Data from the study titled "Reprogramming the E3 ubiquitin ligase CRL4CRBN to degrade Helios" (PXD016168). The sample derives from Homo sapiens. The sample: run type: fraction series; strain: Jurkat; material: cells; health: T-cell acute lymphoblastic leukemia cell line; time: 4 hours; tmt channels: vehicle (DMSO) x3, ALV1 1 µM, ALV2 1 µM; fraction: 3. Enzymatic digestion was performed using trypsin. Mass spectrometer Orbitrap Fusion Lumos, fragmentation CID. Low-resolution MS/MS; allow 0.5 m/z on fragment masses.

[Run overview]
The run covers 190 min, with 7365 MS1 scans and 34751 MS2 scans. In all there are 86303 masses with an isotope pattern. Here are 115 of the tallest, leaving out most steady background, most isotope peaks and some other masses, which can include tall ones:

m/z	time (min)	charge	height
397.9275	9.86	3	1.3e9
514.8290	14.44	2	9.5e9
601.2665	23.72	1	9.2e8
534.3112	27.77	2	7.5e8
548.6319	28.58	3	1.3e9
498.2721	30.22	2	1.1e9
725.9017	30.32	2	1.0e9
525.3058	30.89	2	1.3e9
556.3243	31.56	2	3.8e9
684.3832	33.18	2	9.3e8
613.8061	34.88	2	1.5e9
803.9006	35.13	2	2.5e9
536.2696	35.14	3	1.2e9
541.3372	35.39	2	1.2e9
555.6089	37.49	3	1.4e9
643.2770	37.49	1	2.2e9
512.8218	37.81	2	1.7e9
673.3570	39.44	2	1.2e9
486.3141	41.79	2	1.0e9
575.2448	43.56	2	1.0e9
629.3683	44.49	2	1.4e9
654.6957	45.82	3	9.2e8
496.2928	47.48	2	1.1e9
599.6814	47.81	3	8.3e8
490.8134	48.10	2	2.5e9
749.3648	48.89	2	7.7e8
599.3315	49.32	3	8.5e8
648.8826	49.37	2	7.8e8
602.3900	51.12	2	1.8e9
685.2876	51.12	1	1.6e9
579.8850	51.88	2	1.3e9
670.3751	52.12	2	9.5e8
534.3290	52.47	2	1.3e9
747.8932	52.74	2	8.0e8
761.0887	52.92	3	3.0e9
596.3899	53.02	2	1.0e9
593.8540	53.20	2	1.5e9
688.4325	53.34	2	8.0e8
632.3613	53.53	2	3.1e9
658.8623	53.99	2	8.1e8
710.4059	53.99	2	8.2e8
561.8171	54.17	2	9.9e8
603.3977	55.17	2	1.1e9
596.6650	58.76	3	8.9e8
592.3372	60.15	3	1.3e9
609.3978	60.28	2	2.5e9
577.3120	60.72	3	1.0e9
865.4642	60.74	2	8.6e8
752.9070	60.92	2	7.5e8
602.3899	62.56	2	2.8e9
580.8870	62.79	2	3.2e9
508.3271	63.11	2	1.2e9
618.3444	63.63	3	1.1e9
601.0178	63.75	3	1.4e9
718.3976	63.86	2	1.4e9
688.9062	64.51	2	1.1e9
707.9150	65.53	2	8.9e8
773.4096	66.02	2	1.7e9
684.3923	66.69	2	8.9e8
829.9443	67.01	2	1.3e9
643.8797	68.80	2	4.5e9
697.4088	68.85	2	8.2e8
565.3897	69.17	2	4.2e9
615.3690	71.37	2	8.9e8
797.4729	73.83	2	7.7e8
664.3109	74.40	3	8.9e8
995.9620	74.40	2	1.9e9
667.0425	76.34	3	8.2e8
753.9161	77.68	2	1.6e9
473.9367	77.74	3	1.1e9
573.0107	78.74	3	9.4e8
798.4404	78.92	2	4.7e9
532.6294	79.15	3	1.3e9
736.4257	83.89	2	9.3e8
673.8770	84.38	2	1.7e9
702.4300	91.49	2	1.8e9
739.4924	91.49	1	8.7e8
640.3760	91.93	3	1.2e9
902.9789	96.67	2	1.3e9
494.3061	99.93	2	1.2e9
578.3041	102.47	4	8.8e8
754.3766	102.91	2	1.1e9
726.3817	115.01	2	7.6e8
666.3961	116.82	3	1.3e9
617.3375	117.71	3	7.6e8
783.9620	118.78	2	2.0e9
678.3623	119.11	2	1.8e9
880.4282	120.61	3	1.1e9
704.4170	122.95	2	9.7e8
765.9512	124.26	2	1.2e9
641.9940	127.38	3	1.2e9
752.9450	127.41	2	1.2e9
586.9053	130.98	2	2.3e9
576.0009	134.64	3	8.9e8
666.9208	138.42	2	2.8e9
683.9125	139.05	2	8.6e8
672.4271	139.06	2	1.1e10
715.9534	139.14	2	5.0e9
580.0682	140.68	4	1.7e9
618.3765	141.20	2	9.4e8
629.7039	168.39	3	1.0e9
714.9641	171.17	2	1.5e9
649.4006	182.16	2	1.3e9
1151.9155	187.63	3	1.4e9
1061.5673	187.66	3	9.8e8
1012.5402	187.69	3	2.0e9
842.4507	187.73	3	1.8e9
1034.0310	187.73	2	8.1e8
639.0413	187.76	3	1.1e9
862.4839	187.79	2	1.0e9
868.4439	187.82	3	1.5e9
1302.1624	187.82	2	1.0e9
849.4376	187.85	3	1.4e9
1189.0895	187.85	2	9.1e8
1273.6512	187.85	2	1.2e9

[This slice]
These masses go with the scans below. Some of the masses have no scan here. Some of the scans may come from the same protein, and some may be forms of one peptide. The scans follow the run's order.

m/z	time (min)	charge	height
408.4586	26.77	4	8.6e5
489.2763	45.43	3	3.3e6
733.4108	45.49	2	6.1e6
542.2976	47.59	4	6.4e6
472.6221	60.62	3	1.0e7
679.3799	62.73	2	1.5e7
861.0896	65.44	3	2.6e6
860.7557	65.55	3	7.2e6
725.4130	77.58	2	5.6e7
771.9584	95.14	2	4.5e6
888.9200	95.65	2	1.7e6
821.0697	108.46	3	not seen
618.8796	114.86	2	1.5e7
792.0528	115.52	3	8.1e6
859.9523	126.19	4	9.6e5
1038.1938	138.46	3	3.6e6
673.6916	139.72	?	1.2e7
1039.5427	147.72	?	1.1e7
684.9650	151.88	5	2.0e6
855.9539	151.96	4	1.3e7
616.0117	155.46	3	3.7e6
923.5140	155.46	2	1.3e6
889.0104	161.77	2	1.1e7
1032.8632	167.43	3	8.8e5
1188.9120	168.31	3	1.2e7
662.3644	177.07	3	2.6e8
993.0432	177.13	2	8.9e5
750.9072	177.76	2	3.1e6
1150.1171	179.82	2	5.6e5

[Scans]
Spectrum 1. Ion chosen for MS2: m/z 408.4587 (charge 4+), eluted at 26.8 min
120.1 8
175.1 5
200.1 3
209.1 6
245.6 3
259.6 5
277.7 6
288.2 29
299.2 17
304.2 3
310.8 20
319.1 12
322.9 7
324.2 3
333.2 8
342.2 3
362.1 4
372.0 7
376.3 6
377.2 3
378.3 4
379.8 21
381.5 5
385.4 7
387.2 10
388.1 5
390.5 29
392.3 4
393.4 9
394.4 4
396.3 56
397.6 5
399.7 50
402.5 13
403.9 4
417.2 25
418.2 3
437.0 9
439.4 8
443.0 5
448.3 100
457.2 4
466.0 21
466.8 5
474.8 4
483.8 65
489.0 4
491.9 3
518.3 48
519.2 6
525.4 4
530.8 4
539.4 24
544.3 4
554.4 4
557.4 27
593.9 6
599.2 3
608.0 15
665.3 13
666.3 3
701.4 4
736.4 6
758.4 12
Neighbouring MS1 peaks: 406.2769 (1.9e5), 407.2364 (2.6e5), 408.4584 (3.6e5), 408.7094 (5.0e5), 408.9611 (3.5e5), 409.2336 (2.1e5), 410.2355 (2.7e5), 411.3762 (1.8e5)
Assignments: 175.1 [y1]; 288.2 [y2]; 417.2 [y3]; 554.4 [y4]; 701.4 [y5]; 758.4 [y6]; 379.8 [y6²⁺]; 448.3 [y7²⁺]; 299.2 [y7³⁺]; 483.8 [y8²⁺]; 557.4 [y9²⁺]; 518.3 [b2]; 665.3 [b3]; 736.4 [b4]; 437.0 [b5²⁺]; 466.0 [b6²⁺]; 539.4 [b7²⁺]; 608.0 [b8²⁺]; 439.4 [y7-H2O²⁺]; 120.1 [Imm-F]; 418.2 [y3 M+1]; 519.2 [b2 M+1]; 666.3 [b3 M+1]
Best match: (tmt)-C(cam)QFAHGFHELR
Conf.: 0.99

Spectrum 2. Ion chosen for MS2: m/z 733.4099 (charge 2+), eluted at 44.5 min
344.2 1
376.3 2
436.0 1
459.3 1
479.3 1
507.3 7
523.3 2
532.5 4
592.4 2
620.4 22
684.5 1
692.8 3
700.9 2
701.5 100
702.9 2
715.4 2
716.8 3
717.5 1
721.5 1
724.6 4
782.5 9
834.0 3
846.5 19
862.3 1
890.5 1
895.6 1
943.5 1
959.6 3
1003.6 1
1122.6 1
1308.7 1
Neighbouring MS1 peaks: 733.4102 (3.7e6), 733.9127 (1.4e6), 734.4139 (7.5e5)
Assignments: 376.3 [y1]; 523.3 [y2]; 846.5 [y5]; 959.6 [y6]; 344.2 [b1]; 507.3 [b2]; 620.4 [b3]; 943.5 [b6]; 479.3 [a2]; 592.4 [a3]; 724.6 [parent-H2O²⁺]
Best match: (tmt)-NYLPPEM(ox)K(tmt)
Conf.: 0.99

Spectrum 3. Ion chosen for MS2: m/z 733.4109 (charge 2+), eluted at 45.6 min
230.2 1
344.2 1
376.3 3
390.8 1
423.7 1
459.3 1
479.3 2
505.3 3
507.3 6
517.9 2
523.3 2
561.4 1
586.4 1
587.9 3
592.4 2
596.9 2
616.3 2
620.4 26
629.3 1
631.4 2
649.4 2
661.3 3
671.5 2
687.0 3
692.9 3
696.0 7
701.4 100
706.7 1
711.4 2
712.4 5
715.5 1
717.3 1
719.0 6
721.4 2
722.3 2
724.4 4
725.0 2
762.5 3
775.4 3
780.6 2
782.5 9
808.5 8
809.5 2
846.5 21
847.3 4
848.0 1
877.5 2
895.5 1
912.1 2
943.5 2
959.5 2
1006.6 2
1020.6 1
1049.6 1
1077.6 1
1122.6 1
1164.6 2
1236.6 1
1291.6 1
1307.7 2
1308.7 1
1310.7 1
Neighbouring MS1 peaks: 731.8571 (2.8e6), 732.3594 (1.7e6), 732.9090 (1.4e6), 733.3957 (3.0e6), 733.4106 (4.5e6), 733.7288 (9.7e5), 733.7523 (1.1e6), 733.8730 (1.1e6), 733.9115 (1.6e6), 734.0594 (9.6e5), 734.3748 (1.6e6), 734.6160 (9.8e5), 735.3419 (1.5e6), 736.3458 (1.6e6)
Same precursor as scan 2. Recurring here: that scan's b2, b3, y1, y5 and y6.
Assignments: 376.3 [y1]; 846.5 [y5]; 959.5 [y6]; 507.3 [b2]; 620.4 [b3]; 505.3 [y2-H2O]; 592.4 [a3]; 724.4 [parent-H2O²⁺]; 847.3 [y5 M+1]
Best match: (tmt)-NYLPPEM(ox)K(tmt)
Conf.: 0.98

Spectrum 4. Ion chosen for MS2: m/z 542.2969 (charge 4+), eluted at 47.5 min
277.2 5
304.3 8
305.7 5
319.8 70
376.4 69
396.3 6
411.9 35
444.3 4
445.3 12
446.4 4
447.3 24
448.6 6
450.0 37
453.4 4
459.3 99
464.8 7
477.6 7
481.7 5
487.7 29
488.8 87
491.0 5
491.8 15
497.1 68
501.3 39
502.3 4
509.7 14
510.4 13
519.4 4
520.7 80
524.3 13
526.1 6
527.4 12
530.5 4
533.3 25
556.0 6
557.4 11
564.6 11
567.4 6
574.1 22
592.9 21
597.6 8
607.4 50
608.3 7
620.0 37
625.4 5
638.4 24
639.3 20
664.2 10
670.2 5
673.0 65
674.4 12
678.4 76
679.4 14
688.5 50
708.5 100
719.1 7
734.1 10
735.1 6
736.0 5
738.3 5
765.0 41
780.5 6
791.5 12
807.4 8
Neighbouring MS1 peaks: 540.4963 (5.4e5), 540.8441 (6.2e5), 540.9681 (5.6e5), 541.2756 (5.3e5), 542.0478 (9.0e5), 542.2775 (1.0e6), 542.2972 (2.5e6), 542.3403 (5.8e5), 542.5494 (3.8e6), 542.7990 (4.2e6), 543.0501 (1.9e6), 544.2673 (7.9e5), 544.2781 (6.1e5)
Assignments: 376.4 [y1]; 447.3 [y2]; 607.4 [y3]; 678.4 [y4]; 791.5 [y5]; 464.8 [y6²⁺]; 557.4 [y8²⁺]; 592.9 [y9²⁺]; 673.0 [y10²⁺]; 708.5 [y11²⁺]; 765.0 [y12²⁺]; 510.4 [y12³⁺]; 501.3 [b3]; 638.4 [b4]; 319.8 [b4²⁺]; 411.9 [b6²⁺]; 491.8 [b7²⁺]; 527.4 [b8²⁺]; 620.0 [b10²⁺]; 688.5 [b11²⁺]; 459.3 [b11³⁺]; 497.1 [b12³⁺]; 780.5 [b13²⁺]; 520.7 [b13³⁺]; 502.3 [b3 M+1]; 608.3 [y3 M+1]; 679.4 [y4 M+1]
Best match: (tmt)-SALHLAC(cam)AGQHLAC(cam)AK(tmt)
Conf.: 0.99

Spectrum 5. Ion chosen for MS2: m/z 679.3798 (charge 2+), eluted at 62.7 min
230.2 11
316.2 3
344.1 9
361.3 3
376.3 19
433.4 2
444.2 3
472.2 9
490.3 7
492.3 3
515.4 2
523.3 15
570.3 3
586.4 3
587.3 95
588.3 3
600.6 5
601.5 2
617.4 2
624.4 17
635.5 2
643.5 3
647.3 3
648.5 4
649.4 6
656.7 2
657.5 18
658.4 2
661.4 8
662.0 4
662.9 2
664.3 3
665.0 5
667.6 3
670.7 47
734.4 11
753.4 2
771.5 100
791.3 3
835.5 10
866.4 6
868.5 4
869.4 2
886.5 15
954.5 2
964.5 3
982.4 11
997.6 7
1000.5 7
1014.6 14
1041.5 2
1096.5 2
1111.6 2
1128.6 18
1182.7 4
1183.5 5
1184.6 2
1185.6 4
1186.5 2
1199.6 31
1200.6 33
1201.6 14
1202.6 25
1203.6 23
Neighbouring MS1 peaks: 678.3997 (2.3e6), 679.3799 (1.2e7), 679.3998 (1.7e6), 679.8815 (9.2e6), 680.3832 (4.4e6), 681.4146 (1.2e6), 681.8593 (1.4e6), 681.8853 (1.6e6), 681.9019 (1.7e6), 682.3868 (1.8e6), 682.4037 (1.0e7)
Assignments: 376.3 [y1]; 523.3 [y2]; 624.4 [y3]; 771.5 [y4]; 886.5 [y5]; 1014.6 [y6]; 344.1 [b1]; 472.2 [b2]; 587.3 [b3]; 734.4 [b4]; 835.5 [b5]; 982.4 [b6]; 753.4 [y4-H2O]; 868.5 [y5-H2O]; 997.6 [y6-NH3]; 570.3 [b3-NH3]; 964.5 [b6-H2O]; 316.2 [a1]; 954.5 [a6]; 670.7 [parent-H2O²⁺]; 588.3 [b3 M+1]
Best match: (tmt)-NQDFTFK(tmt)
Conf.: 0.99

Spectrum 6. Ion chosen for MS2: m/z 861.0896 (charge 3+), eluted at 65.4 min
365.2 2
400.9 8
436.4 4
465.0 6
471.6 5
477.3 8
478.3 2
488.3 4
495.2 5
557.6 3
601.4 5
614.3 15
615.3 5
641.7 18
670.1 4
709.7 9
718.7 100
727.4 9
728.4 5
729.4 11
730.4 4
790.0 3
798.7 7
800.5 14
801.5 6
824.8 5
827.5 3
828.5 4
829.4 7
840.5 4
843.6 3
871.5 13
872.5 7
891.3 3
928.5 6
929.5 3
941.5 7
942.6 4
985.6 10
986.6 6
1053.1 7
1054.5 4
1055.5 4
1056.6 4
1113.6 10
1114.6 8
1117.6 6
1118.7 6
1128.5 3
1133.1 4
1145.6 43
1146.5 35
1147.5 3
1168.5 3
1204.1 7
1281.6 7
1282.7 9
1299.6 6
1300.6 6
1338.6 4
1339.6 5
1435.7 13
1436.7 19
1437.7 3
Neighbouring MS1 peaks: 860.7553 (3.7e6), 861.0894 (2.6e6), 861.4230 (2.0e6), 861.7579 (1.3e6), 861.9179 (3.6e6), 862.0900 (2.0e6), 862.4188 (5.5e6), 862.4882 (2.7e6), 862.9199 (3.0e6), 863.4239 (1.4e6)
Assignments: 477.3 [y4]; 614.3 [y5]; 727.4 [y6]; 840.5 [y7]; 941.5 [y8]; 1113.6 [y10]; 1338.6 [y13]; 670.1 [y13²⁺]; 1435.7 [y14]; 718.7 [y14²⁺]; 488.3 [b2]; 601.4 [b3]; 729.4 [b4]; 800.5 [b5]; 871.5 [b6]; 928.5 [b7]; 985.6 [b8]; 1145.6 [b9]; 1299.6 [b11]; 709.7 [y14-H2O²⁺]; 1128.5 [b9-NH3]; 1282.7 [b11-NH3]; 1117.6 [a9]; 641.7 [y12²⁺ or b11-H2O²⁺]; 478.3 [y4 M+1]; 615.3 [y5 M+1]; 728.4 [y6 M+1]; 730.4 [b4 M+1]; 801.5 [b5 M+1]; 872.5 [b6 M+1]; 929.5 [b7 M+1]; 942.6 [y8 M+1]; 986.6 [b8 M+1]; 1114.6 [y10 M+1]; 1146.5 [b9 M+1]; 1300.6 [b11 M+1]
Best match: (tmt)-EELQAAGGC(cam)PGPAGDTLLHC(cam)AAR picked at isotope +1
Conf.: 0.95

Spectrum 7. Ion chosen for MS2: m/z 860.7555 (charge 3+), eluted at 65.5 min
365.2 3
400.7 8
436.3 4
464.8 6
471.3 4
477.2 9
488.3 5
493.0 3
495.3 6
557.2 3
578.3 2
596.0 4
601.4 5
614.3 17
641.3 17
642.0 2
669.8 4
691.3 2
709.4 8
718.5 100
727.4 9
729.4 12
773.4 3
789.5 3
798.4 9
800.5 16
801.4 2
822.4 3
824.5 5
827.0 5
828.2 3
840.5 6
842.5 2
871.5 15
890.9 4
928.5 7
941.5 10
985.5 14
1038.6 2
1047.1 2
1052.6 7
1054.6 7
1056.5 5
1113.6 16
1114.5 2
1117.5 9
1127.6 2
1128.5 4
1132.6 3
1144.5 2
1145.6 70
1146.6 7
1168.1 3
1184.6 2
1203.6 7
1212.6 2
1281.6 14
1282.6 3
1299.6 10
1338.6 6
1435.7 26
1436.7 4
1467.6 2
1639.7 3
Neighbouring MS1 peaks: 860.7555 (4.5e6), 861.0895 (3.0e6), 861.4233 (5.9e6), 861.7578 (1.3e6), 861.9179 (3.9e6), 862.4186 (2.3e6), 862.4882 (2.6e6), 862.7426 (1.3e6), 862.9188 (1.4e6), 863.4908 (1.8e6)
Assignments: 477.2 [y4]; 614.3 [y5]; 727.4 [y6]; 840.5 [y7]; 941.5 [y8]; 1056.5 [y9]; 1113.6 [y10]; 557.2 [y10²⁺]; 1184.6 [y11]; 1281.6 [y12]; 1338.6 [y13]; 669.8 [y13²⁺]; 1435.7 [y14]; 718.5 [y14²⁺]; 798.4 [y15²⁺]; 827.0 [y16²⁺]; 890.9 [y18²⁺]; 1047.1 [y21²⁺]; 488.3 [b2]; 601.4 [b3]; 729.4 [b4]; 800.5 [b5]; 871.5 [b6]; 928.5 [b7]; 985.5 [b8]; 1145.6 [b9]; 1299.6 [b11]; 1467.6 [b13]; 1639.7 [b15]; 1052.6 [b19²⁺]; 1132.6 [b20²⁺]; 1168.1 [b21²⁺]; 1203.6 [b22²⁺]; 822.4 [y7-H2O]; 789.5 [y15-H2O²⁺]; 1127.6 [b9-H2O]; 1128.5 [b9-NH3]; 1117.5 [a9]; 641.3 [y12²⁺ or b11-H2O²⁺]; 709.4 [y6-H2O or y14-H2O²⁺]; 801.4 [b5 M+1]; 1114.5 [y10 M+1]; 1146.6 [b9 M+1]; 1436.7 [y14 M+1]
Best match: (tmt)-EELQAAGGC(cam)PGPAGDTLLHC(cam)AAR
Conf.: 0.99

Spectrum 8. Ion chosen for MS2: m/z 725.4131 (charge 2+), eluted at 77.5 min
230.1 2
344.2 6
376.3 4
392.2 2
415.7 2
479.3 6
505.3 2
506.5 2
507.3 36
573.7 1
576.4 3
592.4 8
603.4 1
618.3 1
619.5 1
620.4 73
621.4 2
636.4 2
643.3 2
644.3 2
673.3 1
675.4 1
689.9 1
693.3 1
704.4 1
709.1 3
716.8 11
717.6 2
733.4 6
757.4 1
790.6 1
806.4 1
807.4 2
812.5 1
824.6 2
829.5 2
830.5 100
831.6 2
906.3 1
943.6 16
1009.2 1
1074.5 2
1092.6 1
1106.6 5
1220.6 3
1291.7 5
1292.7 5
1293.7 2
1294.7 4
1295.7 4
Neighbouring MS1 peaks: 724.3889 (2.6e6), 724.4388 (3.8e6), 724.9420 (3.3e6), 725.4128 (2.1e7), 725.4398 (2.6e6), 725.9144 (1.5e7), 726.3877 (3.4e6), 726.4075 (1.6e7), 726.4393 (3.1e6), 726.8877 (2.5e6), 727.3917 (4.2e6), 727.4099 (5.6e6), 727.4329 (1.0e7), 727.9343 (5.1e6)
Relative to scan 2, this peptide measures about 15.99 Da lighter. Recurring here: scan 2's b1, b3 and y1. Shifted by that mass: that scan's y2 to 507.3, y5 to 830.5.
Assignments: 376.3 [y1]; 507.3 [y2]; 636.4 [y3]; 733.4 [y4]; 830.5 [y5]; 415.7 [y5²⁺]; 1106.6 [y7]; 344.2 [b1]; 620.4 [b3]; 1074.5 [b7]; 479.3 [a2]; 592.4 [a3]; 943.6 [y6 or b6]; 621.4 [b3 M+1]; 831.6 [y5 M+1]
Best match: (tmt)-NYLPPEMK(tmt)
Conf.: 0.99

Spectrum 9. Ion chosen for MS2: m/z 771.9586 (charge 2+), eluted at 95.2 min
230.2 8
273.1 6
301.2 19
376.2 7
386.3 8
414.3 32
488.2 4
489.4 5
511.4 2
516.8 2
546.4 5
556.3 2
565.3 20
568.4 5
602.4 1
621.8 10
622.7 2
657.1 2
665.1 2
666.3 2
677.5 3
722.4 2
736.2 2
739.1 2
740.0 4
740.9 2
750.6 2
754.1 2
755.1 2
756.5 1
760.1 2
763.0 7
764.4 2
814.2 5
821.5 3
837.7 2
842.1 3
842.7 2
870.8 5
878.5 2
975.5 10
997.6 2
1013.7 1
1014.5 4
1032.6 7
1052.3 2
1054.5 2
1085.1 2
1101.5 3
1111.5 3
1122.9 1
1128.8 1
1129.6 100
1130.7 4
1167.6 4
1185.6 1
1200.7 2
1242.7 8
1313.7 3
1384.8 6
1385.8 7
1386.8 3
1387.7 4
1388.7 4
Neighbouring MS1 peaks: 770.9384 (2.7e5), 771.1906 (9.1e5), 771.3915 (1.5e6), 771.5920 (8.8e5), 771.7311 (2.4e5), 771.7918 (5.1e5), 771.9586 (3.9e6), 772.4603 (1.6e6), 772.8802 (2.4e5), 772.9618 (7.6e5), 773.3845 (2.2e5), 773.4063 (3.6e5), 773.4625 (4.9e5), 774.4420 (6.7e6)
Assignments: 376.2 [y1]; 489.4 [y2]; 546.4 [y3]; 677.5 [y4]; 764.4 [y5]; 821.5 [y6]; 878.5 [y7]; 975.5 [y8]; 488.2 [y8²⁺]; 1032.6 [y9]; 1129.6 [y10]; 565.3 [y10²⁺]; 1242.7 [y11]; 621.8 [y11²⁺]; 301.2 [b1]; 414.3 [b2]; 511.4 [b3]; 568.4 [b4]; 722.4 [b6]; 1054.5 [b10]; 1167.6 [b11]; 1014.5 [y9-H2O]; 1111.5 [y10-H2O]; 556.3 [y10-H2O²⁺]; 273.1 [a1]; 386.3 [a2]; 763.0 [parent-H2O²⁺]; 1130.7 [y10 M+1]
Best match: (tmt)-ALPGPGGSMGLK(tmt)
Conf.: 0.99

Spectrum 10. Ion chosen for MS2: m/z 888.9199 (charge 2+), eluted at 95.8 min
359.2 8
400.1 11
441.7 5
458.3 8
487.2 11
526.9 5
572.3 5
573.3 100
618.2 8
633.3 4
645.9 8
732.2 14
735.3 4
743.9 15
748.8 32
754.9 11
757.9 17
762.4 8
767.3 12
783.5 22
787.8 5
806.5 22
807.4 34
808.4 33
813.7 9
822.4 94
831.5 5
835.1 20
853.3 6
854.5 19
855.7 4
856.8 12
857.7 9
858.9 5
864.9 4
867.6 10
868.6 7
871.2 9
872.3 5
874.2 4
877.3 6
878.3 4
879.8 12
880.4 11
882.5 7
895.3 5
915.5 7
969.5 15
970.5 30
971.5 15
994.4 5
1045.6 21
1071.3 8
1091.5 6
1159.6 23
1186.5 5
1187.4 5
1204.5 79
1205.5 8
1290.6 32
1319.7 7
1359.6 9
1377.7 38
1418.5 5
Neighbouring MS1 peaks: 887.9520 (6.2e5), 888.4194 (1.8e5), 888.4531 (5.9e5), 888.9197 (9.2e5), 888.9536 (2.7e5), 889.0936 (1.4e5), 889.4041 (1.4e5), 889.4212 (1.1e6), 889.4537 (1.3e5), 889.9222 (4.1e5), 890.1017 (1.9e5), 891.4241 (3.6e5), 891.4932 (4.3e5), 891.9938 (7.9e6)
Assignments: 400.1 [y3]; 487.2 [y4]; 618.2 [y5]; 732.2 [y6]; 895.3 [y7]; 994.4 [y8]; 1204.5 [y10]; 1319.7 [y11]; 1418.5 [y12]; 359.2 [b1]; 458.3 [b2]; 573.3 [b3]; 783.5 [b5]; 882.5 [b6]; 1045.6 [b7]; 1159.6 [b8]; 1290.6 [b9]; 1377.7 [b10]; 757.9 [b11²⁺]; 822.4 [b12²⁺]; 877.3 [y7-H2O]; 1186.5 [y10-H2O]; 1359.6 [b10-H2O]; 854.5 [a6]; 879.8 [parent-H2O²⁺]; 1205.5 [y10 M+1]
Best match: (tmt)-EVDPLVYNMSHED
Conf.: 0.99

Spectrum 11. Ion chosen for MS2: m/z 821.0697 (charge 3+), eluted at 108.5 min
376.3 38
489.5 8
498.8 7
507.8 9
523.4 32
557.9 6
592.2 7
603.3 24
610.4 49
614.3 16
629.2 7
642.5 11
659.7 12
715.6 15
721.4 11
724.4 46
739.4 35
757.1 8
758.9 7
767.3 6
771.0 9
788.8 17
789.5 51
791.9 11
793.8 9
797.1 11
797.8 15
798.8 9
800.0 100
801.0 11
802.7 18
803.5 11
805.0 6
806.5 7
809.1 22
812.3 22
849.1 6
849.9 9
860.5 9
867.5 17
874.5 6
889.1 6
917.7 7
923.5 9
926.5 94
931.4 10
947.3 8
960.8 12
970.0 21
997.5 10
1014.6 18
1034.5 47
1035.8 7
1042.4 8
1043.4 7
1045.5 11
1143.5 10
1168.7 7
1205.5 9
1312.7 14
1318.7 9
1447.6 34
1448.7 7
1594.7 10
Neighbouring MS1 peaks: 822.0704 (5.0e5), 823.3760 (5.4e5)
Assignments: 376.3 [y1]; 523.4 [y2]; 610.4 [y3]; 739.4 [y4]; 867.5 [y5]; 1014.6 [y6]; 507.8 [y6²⁺]; 1143.5 [y7]; 629.2 [y8²⁺]; 931.4 [b7]; 1045.5 [b8]; 1205.5 [b9]; 603.3 [b9²⁺]; 1318.7 [b10]; 659.7 [b10²⁺]; 1447.6 [b11]; 724.4 [b11²⁺]; 1594.7 [b12]; 797.8 [b12²⁺]; 926.5 [b14²⁺]; 970.0 [b15²⁺]; 721.4 [y4-H2O]; 997.5 [y6-NH3]; 757.1 [y10-H2O²⁺]; 715.6 [b11-H2O²⁺]; 788.8 [b12-H2O²⁺]; 1034.5 [b16-H2O²⁺]; 1448.7 [b11 M+1]
Best match: (tmt)-PASSTEENC(cam)LEFQESFK(tmt)
Conf.: 0.99

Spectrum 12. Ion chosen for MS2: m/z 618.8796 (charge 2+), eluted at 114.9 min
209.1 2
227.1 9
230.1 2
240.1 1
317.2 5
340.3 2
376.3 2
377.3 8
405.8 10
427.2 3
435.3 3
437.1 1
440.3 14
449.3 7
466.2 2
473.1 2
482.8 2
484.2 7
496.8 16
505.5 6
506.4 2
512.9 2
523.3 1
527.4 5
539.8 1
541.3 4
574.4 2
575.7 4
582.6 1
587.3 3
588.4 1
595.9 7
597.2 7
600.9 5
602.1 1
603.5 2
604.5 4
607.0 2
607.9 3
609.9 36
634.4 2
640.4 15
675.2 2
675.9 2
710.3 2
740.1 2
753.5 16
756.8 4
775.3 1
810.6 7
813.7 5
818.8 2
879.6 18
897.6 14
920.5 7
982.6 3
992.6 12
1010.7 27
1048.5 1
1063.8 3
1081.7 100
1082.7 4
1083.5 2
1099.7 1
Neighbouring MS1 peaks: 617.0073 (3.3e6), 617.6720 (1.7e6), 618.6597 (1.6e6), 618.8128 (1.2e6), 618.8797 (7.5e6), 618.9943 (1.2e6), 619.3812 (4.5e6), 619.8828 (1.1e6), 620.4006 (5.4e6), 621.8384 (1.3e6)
Assignments: 227.1 [y2]; 427.2 [y4]; 484.2 [y5]; 710.3 [y7]; 920.5 [y9]; 317.2 [b1]; 527.4 [b3]; 640.4 [b4]; 753.5 [b5]; 810.6 [b6]; 897.6 [b7]; 1010.7 [b8]; 1081.7 [b9]; 209.1 [y2-H2O]; 879.6 [b7-H2O]; 992.6 [b8-H2O]; 1063.8 [b9-H2O]; 982.6 [a8]; 609.9 [parent-H2O²⁺]; 1082.7 [b9 M+1]
Best match: (tmt)-SPILLGSLAH
Conf.: 0.99

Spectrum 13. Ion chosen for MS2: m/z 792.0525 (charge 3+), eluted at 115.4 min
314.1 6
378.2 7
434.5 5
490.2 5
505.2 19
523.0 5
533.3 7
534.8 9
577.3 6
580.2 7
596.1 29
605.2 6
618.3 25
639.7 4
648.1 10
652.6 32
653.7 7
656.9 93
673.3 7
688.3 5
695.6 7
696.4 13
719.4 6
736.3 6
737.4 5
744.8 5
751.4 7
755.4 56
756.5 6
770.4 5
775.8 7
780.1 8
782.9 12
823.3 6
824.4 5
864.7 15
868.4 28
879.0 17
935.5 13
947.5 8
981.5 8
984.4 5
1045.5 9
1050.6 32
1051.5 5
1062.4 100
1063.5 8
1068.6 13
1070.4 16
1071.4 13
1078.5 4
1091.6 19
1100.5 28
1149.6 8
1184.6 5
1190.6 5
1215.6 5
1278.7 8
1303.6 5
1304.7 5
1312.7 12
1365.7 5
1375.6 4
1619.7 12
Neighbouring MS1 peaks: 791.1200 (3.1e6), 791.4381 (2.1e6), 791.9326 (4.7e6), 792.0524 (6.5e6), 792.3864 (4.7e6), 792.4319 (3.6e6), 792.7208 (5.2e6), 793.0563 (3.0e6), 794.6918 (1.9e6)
Assignments: 505.2 [y4]; 618.3 [y5]; 755.4 [y6]; 378.2 [y6²⁺]; 868.4 [y7]; 981.5 [y8]; 1068.6 [y9]; 534.8 [y9²⁺]; 1215.6 [y10]; 1312.7 [y11]; 656.9 [y11²⁺]; 673.3 [b4]; 947.5 [b6]; 1062.4 [b7]; 1619.7 [b12]; 879.0 [b13²⁺]; 935.5 [b14²⁺]; 1100.5 [b17²⁺]; 770.4 [b5-NH3]; 1045.5 [b7-NH3]; 1375.6 [b10-H2O]; 688.3 [b10-H2O²⁺]; 744.8 [b11-H2O²⁺]; 1091.6 [b17-H2O²⁺]; 756.5 [y6 M+1]; 1063.5 [b7 M+1]
Best match: (tmt)-SNQNNC(cam)DPFSLLHINTDR
Conf.: 0.99

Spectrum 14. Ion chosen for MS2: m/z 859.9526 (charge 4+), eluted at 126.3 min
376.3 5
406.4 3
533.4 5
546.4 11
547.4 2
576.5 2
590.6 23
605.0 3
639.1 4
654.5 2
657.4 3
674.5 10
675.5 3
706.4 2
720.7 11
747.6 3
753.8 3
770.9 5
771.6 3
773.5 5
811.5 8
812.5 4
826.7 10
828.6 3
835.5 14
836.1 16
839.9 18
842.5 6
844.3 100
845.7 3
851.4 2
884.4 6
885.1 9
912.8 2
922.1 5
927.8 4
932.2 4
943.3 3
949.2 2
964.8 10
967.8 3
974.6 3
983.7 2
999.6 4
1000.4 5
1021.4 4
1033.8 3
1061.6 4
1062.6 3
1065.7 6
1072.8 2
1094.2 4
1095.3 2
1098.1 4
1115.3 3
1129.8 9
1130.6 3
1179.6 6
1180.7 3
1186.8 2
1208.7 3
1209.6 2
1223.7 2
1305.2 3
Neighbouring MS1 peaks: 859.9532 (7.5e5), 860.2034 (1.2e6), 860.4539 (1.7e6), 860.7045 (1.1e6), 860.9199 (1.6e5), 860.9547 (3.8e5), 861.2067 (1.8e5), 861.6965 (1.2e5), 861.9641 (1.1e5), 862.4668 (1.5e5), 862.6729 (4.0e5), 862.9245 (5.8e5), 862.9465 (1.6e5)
Assignments: 376.3 [y1]; 546.4 [y3]; 674.5 [y4]; 811.5 [y5]; 974.6 [y6]; 1061.6 [y7]; 1208.7 [y8]; 836.1 [y12²⁺]; 999.6 [y15²⁺]; 1129.8 [y17²⁺]; 590.6 [b6²⁺]; 720.7 [b8²⁺]; 770.9 [b9²⁺]; 835.5 [b10²⁺]; 1115.3 [b15²⁺]; 964.8 [b20³⁺]; 657.4 [y4-NH3]; 839.9 [y19-H2O³⁺]; 826.7 [b10-H2O²⁺ or y12-H2O²⁺]; 547.4 [y3 M+1]; 675.5 [y4 M+1]; 812.5 [y5 M+1]; 1062.6 [y7 M+1]; 1209.6 [y8 M+1]
Best match: (tmt)-FK(tmt)PAYNPYTEPSM(ox)EVFSYHQGLK(tmt)
Conf.: 0.99

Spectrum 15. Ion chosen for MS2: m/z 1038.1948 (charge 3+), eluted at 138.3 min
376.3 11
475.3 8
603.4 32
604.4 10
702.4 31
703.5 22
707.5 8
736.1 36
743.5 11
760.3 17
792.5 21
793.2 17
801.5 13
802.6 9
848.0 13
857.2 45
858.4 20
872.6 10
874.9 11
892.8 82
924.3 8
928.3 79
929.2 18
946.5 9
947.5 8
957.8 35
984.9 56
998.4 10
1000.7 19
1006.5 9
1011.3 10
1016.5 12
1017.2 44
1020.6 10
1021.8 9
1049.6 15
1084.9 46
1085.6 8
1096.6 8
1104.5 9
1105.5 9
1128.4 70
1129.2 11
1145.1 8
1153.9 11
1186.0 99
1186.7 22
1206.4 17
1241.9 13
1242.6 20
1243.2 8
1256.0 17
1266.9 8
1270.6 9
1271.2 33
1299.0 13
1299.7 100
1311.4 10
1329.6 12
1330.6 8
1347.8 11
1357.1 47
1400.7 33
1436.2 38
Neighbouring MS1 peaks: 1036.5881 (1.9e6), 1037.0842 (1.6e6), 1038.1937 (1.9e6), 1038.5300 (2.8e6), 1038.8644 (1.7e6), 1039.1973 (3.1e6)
Assignments: 376.3 [y1]; 475.3 [y2]; 603.4 [y4]; 702.4 [y5]; 801.5 [y6]; 872.6 [y7]; 1000.7 [y8]; 1266.9 [y10]; 707.5 [y11²⁺]; 736.1 [y12²⁺]; 792.5 [y13²⁺]; 857.2 [y14²⁺]; 892.8 [y15²⁺]; 928.3 [y16²⁺]; 984.9 [y17²⁺]; 1084.9 [y19²⁺]; 1128.4 [y20²⁺]; 1186.0 [y21²⁺]; 1242.6 [y22²⁺]; 1270.6 [y23²⁺]; 1357.1 [y25²⁺]; 1436.2 [y27²⁺]; 957.8 [y27³⁺]; 743.5 [b8]; 1016.5 [b11]; 1329.6 [b14]; 1206.4 [b24²⁺]; 1256.0 [b25²⁺]; 1347.8 [y25-H2O²⁺]; 998.4 [b11-H2O]; 604.4 [y4 M+1]; 1330.6 [b14 M+1]
Best match: LEASDGGLDSAELAAELGM(ox)EHQAVVGAVK(tmt)
Conf.: 0.99

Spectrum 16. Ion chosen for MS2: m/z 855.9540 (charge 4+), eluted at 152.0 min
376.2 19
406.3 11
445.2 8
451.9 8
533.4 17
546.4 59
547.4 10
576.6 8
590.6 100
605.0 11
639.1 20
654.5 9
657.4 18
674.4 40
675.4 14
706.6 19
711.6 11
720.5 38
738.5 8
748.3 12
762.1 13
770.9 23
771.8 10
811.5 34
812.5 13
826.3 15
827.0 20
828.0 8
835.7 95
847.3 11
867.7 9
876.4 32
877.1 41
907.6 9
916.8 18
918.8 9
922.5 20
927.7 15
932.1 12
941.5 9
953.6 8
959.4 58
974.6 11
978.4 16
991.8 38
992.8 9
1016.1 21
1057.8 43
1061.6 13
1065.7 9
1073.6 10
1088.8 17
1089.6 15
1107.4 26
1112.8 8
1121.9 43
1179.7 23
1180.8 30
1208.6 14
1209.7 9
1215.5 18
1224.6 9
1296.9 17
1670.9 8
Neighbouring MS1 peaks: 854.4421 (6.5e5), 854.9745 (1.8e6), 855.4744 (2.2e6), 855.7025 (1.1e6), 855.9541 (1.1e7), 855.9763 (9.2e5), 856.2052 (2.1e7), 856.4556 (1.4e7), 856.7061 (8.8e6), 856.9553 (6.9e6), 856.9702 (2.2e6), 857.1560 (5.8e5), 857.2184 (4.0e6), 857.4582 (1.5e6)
Relative to scan 14, this peptide measures about 15.99 Da lighter. Recurring here: that scan's b10²⁺, y1, y3, y4, y5, y6, y7 and y8. Moved by the same mass, divided by the ion's charge: that scan's b15²⁺ to 1107.4, b20³⁺ to 959.4, y15²⁺ to 991.8, y17²⁺ to 1121.9.
Assignments: 376.2 [y1]; 546.4 [y3]; 674.4 [y4]; 811.5 [y5]; 406.3 [y5²⁺]; 974.6 [y6]; 1061.6 [y7]; 1208.6 [y8]; 605.0 [y8²⁺]; 654.5 [y9²⁺]; 876.4 [y13²⁺]; 991.8 [y15²⁺]; 1121.9 [y17²⁺]; 748.3 [y17³⁺]; 451.9 [b4²⁺]; 1065.7 [b5]; 533.4 [b5²⁺]; 1179.7 [b6]; 590.6 [b6²⁺]; 639.1 [b7²⁺]; 720.5 [b8²⁺]; 770.9 [b9²⁺]; 835.7 [b10²⁺]; 927.7 [b12²⁺]; 1057.8 [b14²⁺]; 1107.4 [b15²⁺]; 1180.8 [b16²⁺]; 916.8 [b19³⁺]; 959.4 [b20³⁺]; 978.4 [b21³⁺]; 932.1 [y14-H2O²⁺]; 1296.9 [b18-H2O²⁺]; 706.6 [a2]; 547.4 [y3 M+1]; 675.4 [y4 M+1]; 812.5 [y5 M+1]; 1209.7 [y8 M+1]
Best match: (tmt)-FK(tmt)PAYNPYTEPSMEVFSYHQGLK(tmt)
Conf.: 0.99

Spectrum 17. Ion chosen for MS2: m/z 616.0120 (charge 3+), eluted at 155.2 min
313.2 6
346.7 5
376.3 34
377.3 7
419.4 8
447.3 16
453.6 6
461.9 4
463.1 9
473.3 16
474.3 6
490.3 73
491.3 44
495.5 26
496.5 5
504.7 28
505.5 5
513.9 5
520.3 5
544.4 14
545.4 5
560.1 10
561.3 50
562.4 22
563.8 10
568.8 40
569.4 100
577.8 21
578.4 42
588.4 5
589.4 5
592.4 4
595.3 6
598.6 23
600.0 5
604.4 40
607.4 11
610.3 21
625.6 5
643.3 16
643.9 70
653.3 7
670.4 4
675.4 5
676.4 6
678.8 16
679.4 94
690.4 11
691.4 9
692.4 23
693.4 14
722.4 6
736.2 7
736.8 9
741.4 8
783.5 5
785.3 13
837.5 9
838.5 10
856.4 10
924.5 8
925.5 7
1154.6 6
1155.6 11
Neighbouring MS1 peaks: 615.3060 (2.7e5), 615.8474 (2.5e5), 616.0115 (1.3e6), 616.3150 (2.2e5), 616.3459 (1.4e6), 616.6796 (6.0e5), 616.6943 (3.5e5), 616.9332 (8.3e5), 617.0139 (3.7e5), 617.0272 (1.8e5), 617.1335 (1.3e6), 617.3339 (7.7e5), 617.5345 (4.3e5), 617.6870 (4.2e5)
Assignments: 376.3 [y1]; 490.3 [y2]; 561.3 [y3]; 692.4 [y4]; 346.7 [y4²⁺]; 461.9 [y6²⁺]; 690.4 [b4]; 837.5 [b5]; 924.5 [b6]; 463.1 [b6²⁺]; 1154.6 [b8]; 577.8 [b8²⁺]; 643.3 [b9²⁺]; 678.8 [b10²⁺]; 473.3 [y2-NH3]; 544.4 [y3-NH3]; 675.4 [y4-NH3]; 568.8 [b8-H2O²⁺]; 610.3 [parent-H2O³⁺]; 377.3 [y1 M+1]; 474.3 [y2-NH3 M+1]; 545.4 [y3-NH3 M+1]; 562.4 [y3 M+1]
Best match: (tmt)-VVYVFSTEMANK(tmt)
Conf.: 0.99

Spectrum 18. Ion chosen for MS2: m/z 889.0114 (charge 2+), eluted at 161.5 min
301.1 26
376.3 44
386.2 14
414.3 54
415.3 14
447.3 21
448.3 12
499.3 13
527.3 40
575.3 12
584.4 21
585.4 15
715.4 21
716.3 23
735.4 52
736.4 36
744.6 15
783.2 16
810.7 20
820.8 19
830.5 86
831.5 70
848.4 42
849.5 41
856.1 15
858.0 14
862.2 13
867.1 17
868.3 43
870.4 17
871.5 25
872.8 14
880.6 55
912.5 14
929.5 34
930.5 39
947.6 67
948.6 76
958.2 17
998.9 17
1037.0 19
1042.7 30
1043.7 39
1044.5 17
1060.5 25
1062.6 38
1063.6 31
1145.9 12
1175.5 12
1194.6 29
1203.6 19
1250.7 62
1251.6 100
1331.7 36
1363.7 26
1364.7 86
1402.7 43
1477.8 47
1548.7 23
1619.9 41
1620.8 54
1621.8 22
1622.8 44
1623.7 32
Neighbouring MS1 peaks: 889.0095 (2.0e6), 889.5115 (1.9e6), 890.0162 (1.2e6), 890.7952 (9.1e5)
Assignments: 376.3 [y1]; 447.3 [y2]; 575.3 [y3]; 735.4 [y4]; 848.4 [y5]; 947.6 [y6]; 1062.6 [y7]; 1250.7 [y9]; 1363.7 [y10]; 301.1 [b1]; 414.3 [b2]; 527.3 [b3]; 584.4 [b4]; 715.4 [b5]; 929.5 [b7]; 1042.7 [b8]; 386.2 [a2]; 499.3 [a3]; 830.5 [b6 or y5-H2O]; 415.3 [b2 M+1]; 1063.6 [y7 M+1]
Best match: (tmt)-AILGMDVLC(cam)QAK(tmt)
Conf.: 0.99

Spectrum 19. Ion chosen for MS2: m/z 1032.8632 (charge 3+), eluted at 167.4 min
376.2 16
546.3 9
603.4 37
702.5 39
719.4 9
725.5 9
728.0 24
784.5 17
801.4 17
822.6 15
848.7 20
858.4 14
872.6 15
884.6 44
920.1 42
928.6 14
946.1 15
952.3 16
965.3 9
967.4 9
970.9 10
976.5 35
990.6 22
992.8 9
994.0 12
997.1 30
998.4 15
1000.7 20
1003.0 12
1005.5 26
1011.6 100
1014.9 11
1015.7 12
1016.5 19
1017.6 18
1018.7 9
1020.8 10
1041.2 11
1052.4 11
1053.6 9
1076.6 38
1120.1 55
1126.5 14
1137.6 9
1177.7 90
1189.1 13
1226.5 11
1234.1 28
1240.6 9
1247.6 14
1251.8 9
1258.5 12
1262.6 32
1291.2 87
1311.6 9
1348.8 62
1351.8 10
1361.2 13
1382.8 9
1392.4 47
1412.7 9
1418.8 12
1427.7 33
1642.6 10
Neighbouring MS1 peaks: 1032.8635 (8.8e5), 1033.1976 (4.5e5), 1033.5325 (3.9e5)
Against scan 15, the neutral mass is about 15.99 Da lighter. Recurring here: that scan's b11, y1, y4, y5, y7 and y8. Moved by the same mass, divided by the ion's charge: that scan's b25²⁺ to 1247.6, y12²⁺ to 728.0, y15²⁺ to 884.6, y16²⁺ to 920.1, y17²⁺ to 976.5.
Assignments: 376.2 [y1]; 603.4 [y4]; 702.5 [y5]; 872.6 [y7]; 1000.7 [y8]; 1137.6 [y9]; 728.0 [y12²⁺]; 884.6 [y15²⁺]; 920.1 [y16²⁺]; 976.5 [y17²⁺]; 1041.2 [y18²⁺]; 1076.6 [y19²⁺]; 1120.1 [y20²⁺]; 1177.7 [y21²⁺]; 1234.1 [y22²⁺]; 1262.6 [y23²⁺]; 1291.2 [y24²⁺]; 1348.8 [y25²⁺]; 1392.4 [y26²⁺]; 928.6 [y26³⁺]; 1427.7 [y27²⁺]; 952.3 [y27³⁺]; 858.4 [b9]; 1016.5 [b11]; 1258.5 [b13]; 1247.6 [b25²⁺]; 1361.2 [b28²⁺]; 1418.8 [y27-H2O²⁺]; 998.4 [b11-H2O]; 1240.6 [b13-H2O]; 1189.1 [b24-H2O²⁺]; 784.5 [y13²⁺ or y6-NH3]; 1311.6 [b27²⁺ or b14-H2O]
Best match: LEASDGGLDSAELAAELGMEHQAVVGAVK(tmt)
Conf.: 0.99

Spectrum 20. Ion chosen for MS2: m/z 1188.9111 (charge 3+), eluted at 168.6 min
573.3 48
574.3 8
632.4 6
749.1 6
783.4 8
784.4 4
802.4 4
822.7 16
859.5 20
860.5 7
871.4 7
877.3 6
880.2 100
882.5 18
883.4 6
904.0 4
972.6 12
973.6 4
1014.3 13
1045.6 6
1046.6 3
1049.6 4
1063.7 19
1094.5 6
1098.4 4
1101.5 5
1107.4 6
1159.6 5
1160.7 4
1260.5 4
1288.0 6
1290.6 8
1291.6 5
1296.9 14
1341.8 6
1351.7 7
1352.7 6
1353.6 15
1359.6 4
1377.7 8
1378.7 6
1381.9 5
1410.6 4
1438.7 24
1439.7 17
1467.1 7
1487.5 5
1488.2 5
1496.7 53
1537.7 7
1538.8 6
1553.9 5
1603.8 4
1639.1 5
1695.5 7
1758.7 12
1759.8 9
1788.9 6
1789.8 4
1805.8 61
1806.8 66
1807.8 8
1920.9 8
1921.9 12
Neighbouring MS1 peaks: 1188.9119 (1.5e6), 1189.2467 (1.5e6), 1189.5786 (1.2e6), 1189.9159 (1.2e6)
Against scan 10, this peptide measures about 1787.89 Da heavier. Shared peaks include that scan's b3, b5, b6, b7, b8, b9, b10 and b12²⁺.
Assignments: 632.4 [y5]; 802.4 [y7]; 859.5 [y8]; 972.6 [y9]; 1101.5 [y10]; 1351.7 [y12]; 1438.7 [y13]; 1537.7 [y14]; 904.0 [y17²⁺]; 1921.9 [y18]; 1094.5 [y20²⁺]; 1260.5 [y23²⁺]; 1496.7 [y27²⁺]; 1603.8 [y29²⁺]; 573.3 [b3]; 783.4 [b5]; 882.5 [b6]; 1045.6 [b7]; 1159.6 [b8]; 1290.6 [b9]; 1377.7 [b10]; 822.7 [b12²⁺]; 1758.7 [b13]; 880.2 [b13²⁺]; 1014.3 [b16²⁺]; 1107.4 [b18²⁺]; 1296.9 [b21²⁺]; 1353.6 [b22²⁺]; 1410.6 [b24²⁺]; 1467.1 [b25²⁺]; 1788.9 [y17-H2O]; 1359.6 [b10-H2O]; 1063.7 [y29-H2O³⁺ or b17²⁺]; 574.3 [b3 M+1]; 860.5 [y8 M+1]; 883.4 [b6 M+1]; 973.6 [y9 M+1]; 1046.6 [b7 M+1]; 1160.7 [b8 M+1]; 1291.6 [b9 M+1]; 1352.7 [y12 M+1]; 1378.7 [b10 M+1]; 1439.7 [y13 M+1]; 1538.8 [y14 M+1]; 1759.8 [b13 M+1]
Best match: (tmt)-EVDPLVYNMSHEDPGN(deam)VSYSEIGGLSEQIR
Conf.: 0.90

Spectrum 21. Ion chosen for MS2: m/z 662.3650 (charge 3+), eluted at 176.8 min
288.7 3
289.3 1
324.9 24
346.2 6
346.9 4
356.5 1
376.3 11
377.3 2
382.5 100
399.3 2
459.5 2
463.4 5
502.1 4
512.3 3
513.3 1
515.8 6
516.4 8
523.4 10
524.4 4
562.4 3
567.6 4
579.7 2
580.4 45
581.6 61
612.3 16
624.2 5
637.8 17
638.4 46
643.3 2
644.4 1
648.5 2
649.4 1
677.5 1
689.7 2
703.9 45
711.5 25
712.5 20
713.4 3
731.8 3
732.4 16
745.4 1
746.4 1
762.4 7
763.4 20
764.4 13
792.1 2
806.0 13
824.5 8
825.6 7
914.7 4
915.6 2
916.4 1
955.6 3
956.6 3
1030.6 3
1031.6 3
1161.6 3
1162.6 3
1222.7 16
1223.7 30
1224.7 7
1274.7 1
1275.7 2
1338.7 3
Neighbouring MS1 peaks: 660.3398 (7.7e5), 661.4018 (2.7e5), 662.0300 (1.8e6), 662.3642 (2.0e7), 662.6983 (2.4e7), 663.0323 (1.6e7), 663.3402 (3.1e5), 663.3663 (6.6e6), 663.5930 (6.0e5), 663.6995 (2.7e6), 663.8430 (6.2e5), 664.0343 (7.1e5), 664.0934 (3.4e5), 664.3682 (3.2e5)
Assignments: 376.3 [y1]; 523.4 [y2]; 580.4 [y3]; 711.5 [y4]; 824.5 [y5]; 955.6 [y6]; 1222.7 [y9]; 612.3 [y9²⁺]; 648.5 [b3]; 324.9 [b3²⁺]; 763.4 [b4]; 382.5 [b4²⁺]; 1030.6 [b7]; 515.8 [b7²⁺]; 1161.6 [b8]; 581.6 [b8²⁺]; 1274.7 [b9]; 637.8 [b9²⁺]; 703.9 [b10²⁺]; 562.4 [y3-H2O]; 377.3 [y1 M+1]; 524.4 [y2 M+1]
Best match: (tmt)-RFDDPGLMLMGFK(tmt)
Conf.: 0.99

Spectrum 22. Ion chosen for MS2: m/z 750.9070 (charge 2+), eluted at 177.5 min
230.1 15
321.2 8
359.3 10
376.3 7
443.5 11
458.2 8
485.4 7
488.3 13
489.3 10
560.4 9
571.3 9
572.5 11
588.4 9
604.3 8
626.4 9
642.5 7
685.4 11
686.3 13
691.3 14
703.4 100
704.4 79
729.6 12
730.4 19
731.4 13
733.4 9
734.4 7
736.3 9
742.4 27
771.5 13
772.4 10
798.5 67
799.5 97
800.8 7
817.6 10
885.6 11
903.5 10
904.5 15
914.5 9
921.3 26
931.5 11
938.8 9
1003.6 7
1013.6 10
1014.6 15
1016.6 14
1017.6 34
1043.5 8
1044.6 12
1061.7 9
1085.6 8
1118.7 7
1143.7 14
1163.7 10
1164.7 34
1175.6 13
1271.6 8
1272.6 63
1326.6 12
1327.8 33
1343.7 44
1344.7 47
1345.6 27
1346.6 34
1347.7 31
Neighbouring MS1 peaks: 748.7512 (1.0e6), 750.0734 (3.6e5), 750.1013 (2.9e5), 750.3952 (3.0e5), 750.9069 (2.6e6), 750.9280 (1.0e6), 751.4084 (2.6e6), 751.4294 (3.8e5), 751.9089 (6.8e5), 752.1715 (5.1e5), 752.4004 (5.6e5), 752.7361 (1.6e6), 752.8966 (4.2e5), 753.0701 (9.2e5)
Assignments: 485.4 [y3]; 685.4 [y5]; 798.5 [y6]; 588.4 [b4]; 703.4 [b5]; 903.5 [b7]; 1016.6 [b8]; 1163.7 [b9]; 1326.6 [b10]; 321.2 [y2-NH3]; 1043.5 [y8-NH3]; 885.6 [b7-H2O]; 560.4 [a4]
Best match: (tmt)-PGGFDISLFYR
Conf.: 0.99

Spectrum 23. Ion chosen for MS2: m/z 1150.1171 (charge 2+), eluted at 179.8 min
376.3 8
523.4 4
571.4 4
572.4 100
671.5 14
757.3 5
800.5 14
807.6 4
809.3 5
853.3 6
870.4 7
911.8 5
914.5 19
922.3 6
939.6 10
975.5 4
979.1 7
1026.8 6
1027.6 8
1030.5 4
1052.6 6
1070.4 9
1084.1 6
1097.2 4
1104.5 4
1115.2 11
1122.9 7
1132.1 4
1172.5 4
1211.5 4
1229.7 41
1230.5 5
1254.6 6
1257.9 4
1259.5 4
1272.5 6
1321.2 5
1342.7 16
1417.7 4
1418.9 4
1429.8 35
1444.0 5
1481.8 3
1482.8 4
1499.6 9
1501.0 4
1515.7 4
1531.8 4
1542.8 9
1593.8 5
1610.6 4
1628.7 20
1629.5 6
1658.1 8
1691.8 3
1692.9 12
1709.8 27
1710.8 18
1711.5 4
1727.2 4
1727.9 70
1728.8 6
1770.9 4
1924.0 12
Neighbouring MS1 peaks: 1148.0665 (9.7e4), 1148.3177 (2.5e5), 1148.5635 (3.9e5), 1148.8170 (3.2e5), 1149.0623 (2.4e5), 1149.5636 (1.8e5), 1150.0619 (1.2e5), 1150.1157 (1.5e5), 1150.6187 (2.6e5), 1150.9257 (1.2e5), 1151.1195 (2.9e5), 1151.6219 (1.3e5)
Assignments: 376.3 [y1]; 572.4 [y3]; 671.5 [y4]; 800.5 [y5]; 914.5 [y6]; 1027.6 [y7]; 1229.7 [y9]; 1342.7 [y10]; 1429.8 [y11]; 1542.8 [y12]; 1658.1 [y13]; 1770.9 [y14]; 757.3 [b7]; 870.4 [b8]; 1070.4 [b10]; 1272.5 [b12]; 1499.6 [b14]; 1628.7 [b15]; 1727.9 [b16]; 1924.0 [b18]; 1211.5 [y9-H2O]; 853.3 [b8-NH3]; 939.6 [b9-H2O]; 1052.6 [b10-H2O]; 1254.6 [b12-H2O]; 1481.8 [b14-H2O]; 1482.8 [b14-NH3]; 1709.8 [b16-H2O]; 1230.5 [y9 M+1]; 1629.5 [b15 M+1]; 1728.8 [b16 M+1]
Best match: LDGNELDLSLSDLNEVPVK(tmt)
Conf.: 0.99

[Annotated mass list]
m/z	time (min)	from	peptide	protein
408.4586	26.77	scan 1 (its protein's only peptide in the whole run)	(tmt)-C(cam)QFAHGFHELR	ZFP36L2 (rests on one peptide)
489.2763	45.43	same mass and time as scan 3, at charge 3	(tmt)-NYLPPEM(ox)K(tmt)	PDS5B
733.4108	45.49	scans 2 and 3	(tmt)-NYLPPEM(ox)K(tmt)	PDS5B
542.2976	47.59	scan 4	(tmt)-SALHLAC(cam)AGQHLAC(cam)AK(tmt)	ANKRD16
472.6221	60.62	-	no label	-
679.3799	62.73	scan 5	(tmt)-NQDFTFK(tmt)	SFR1
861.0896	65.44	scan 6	(tmt)-EELQAAGGC(cam)PGPAGDTLLHC(cam)AAR picked at isotope +1	ANKRD16
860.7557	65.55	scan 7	(tmt)-EELQAAGGC(cam)PGPAGDTLLHC(cam)AAR	ANKRD16
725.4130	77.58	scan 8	(tmt)-NYLPPEMK(tmt)	PDS5B
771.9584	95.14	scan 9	(tmt)-ALPGPGGSMGLK(tmt)	BCL9
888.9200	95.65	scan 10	(tmt)-EVDPLVYNMSHED	PSMC6
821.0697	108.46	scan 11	(tmt)-PASSTEENC(cam)LEFQESFK(tmt)	SFR1
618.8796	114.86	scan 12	(tmt)-SPILLGSLAH	HIBADH
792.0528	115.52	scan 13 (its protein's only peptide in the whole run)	(tmt)-SNQNNC(cam)DPFSLLHINTDR	STIL (rests on one peptide)
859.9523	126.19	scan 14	(tmt)-FK(tmt)PAYNPYTEPSM(ox)EVFSYHQGLK(tmt)	FARSA
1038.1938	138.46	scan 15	LEASDGGLDSAELAAELGM(ox)EHQAVVGAVK(tmt)	FARSA
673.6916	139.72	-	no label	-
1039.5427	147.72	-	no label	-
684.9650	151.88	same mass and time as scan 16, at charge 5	(tmt)-FK(tmt)PAYNPYTEPSMEVFSYHQGLK(tmt)	FARSA
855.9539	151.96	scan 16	(tmt)-FK(tmt)PAYNPYTEPSMEVFSYHQGLK(tmt)	FARSA
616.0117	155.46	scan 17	(tmt)-VVYVFSTEMANK(tmt)	BCL9
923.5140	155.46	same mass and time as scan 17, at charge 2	(tmt)-VVYVFSTEMANK(tmt)	BCL9
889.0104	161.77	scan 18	(tmt)-AILGMDVLC(cam)QAK(tmt)	DDX39B (or a close relative)
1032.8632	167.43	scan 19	LEASDGGLDSAELAAELGMEHQAVVGAVK(tmt)	FARSA
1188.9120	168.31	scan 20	(tmt)-EVDPLVYNMSHEDPGN(deam)VSYSEIGGLSEQIR	PSMC6
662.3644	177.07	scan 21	(tmt)-RFDDPGLMLMGFK(tmt)	XRCC6
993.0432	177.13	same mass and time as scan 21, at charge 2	(tmt)-RFDDPGLMLMGFK(tmt)	XRCC6
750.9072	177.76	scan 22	(tmt)-PGGFDISLFYR	XRCC6
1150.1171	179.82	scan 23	LDGNELDLSLSDLNEVPVK(tmt)	LRRC59

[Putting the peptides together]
- Scans 4, 6 and 7: 2 peptides of Ankyrin repeat domain-containing protein 16 (ANKRD16, Q6P6B7). These scans cover residues 24-46 and 309-324 of its 361 residues.
- Scans 5 and 11: 2 peptides of Swi5-dependent recombination DNA repair protein 1 homolog (SFR1, Q86XK3). These scans cover residues 7-13 and 87-103 of its 245 residues.
- Scans 9 and 17: 2 peptides of B-cell CLL/lymphoma 9 protein (BCL9, O00512). These scans cover residues 75-86 and 176-187 of its 1426 residues.
- Scans 10 and 20: 2 peptides of 26S proteasome regulatory subunit 10B (PSMC6, P62333). These scans cover residues 114-143 of its 389 residues.
- Scans 14, 15, 16 and 19: 2 peptides of Phenylalanine--tRNA ligase alpha subunit (FARSA, Q9Y285). These scans cover residues 14-42 and 405-427 of its 508 residues.
- Scans 21 and 22: 2 peptides of X-ray repair cross-complementing protein 6 (XRCC6, P12956). These scans cover residues 208-218 and 339-351 of its 609 residues.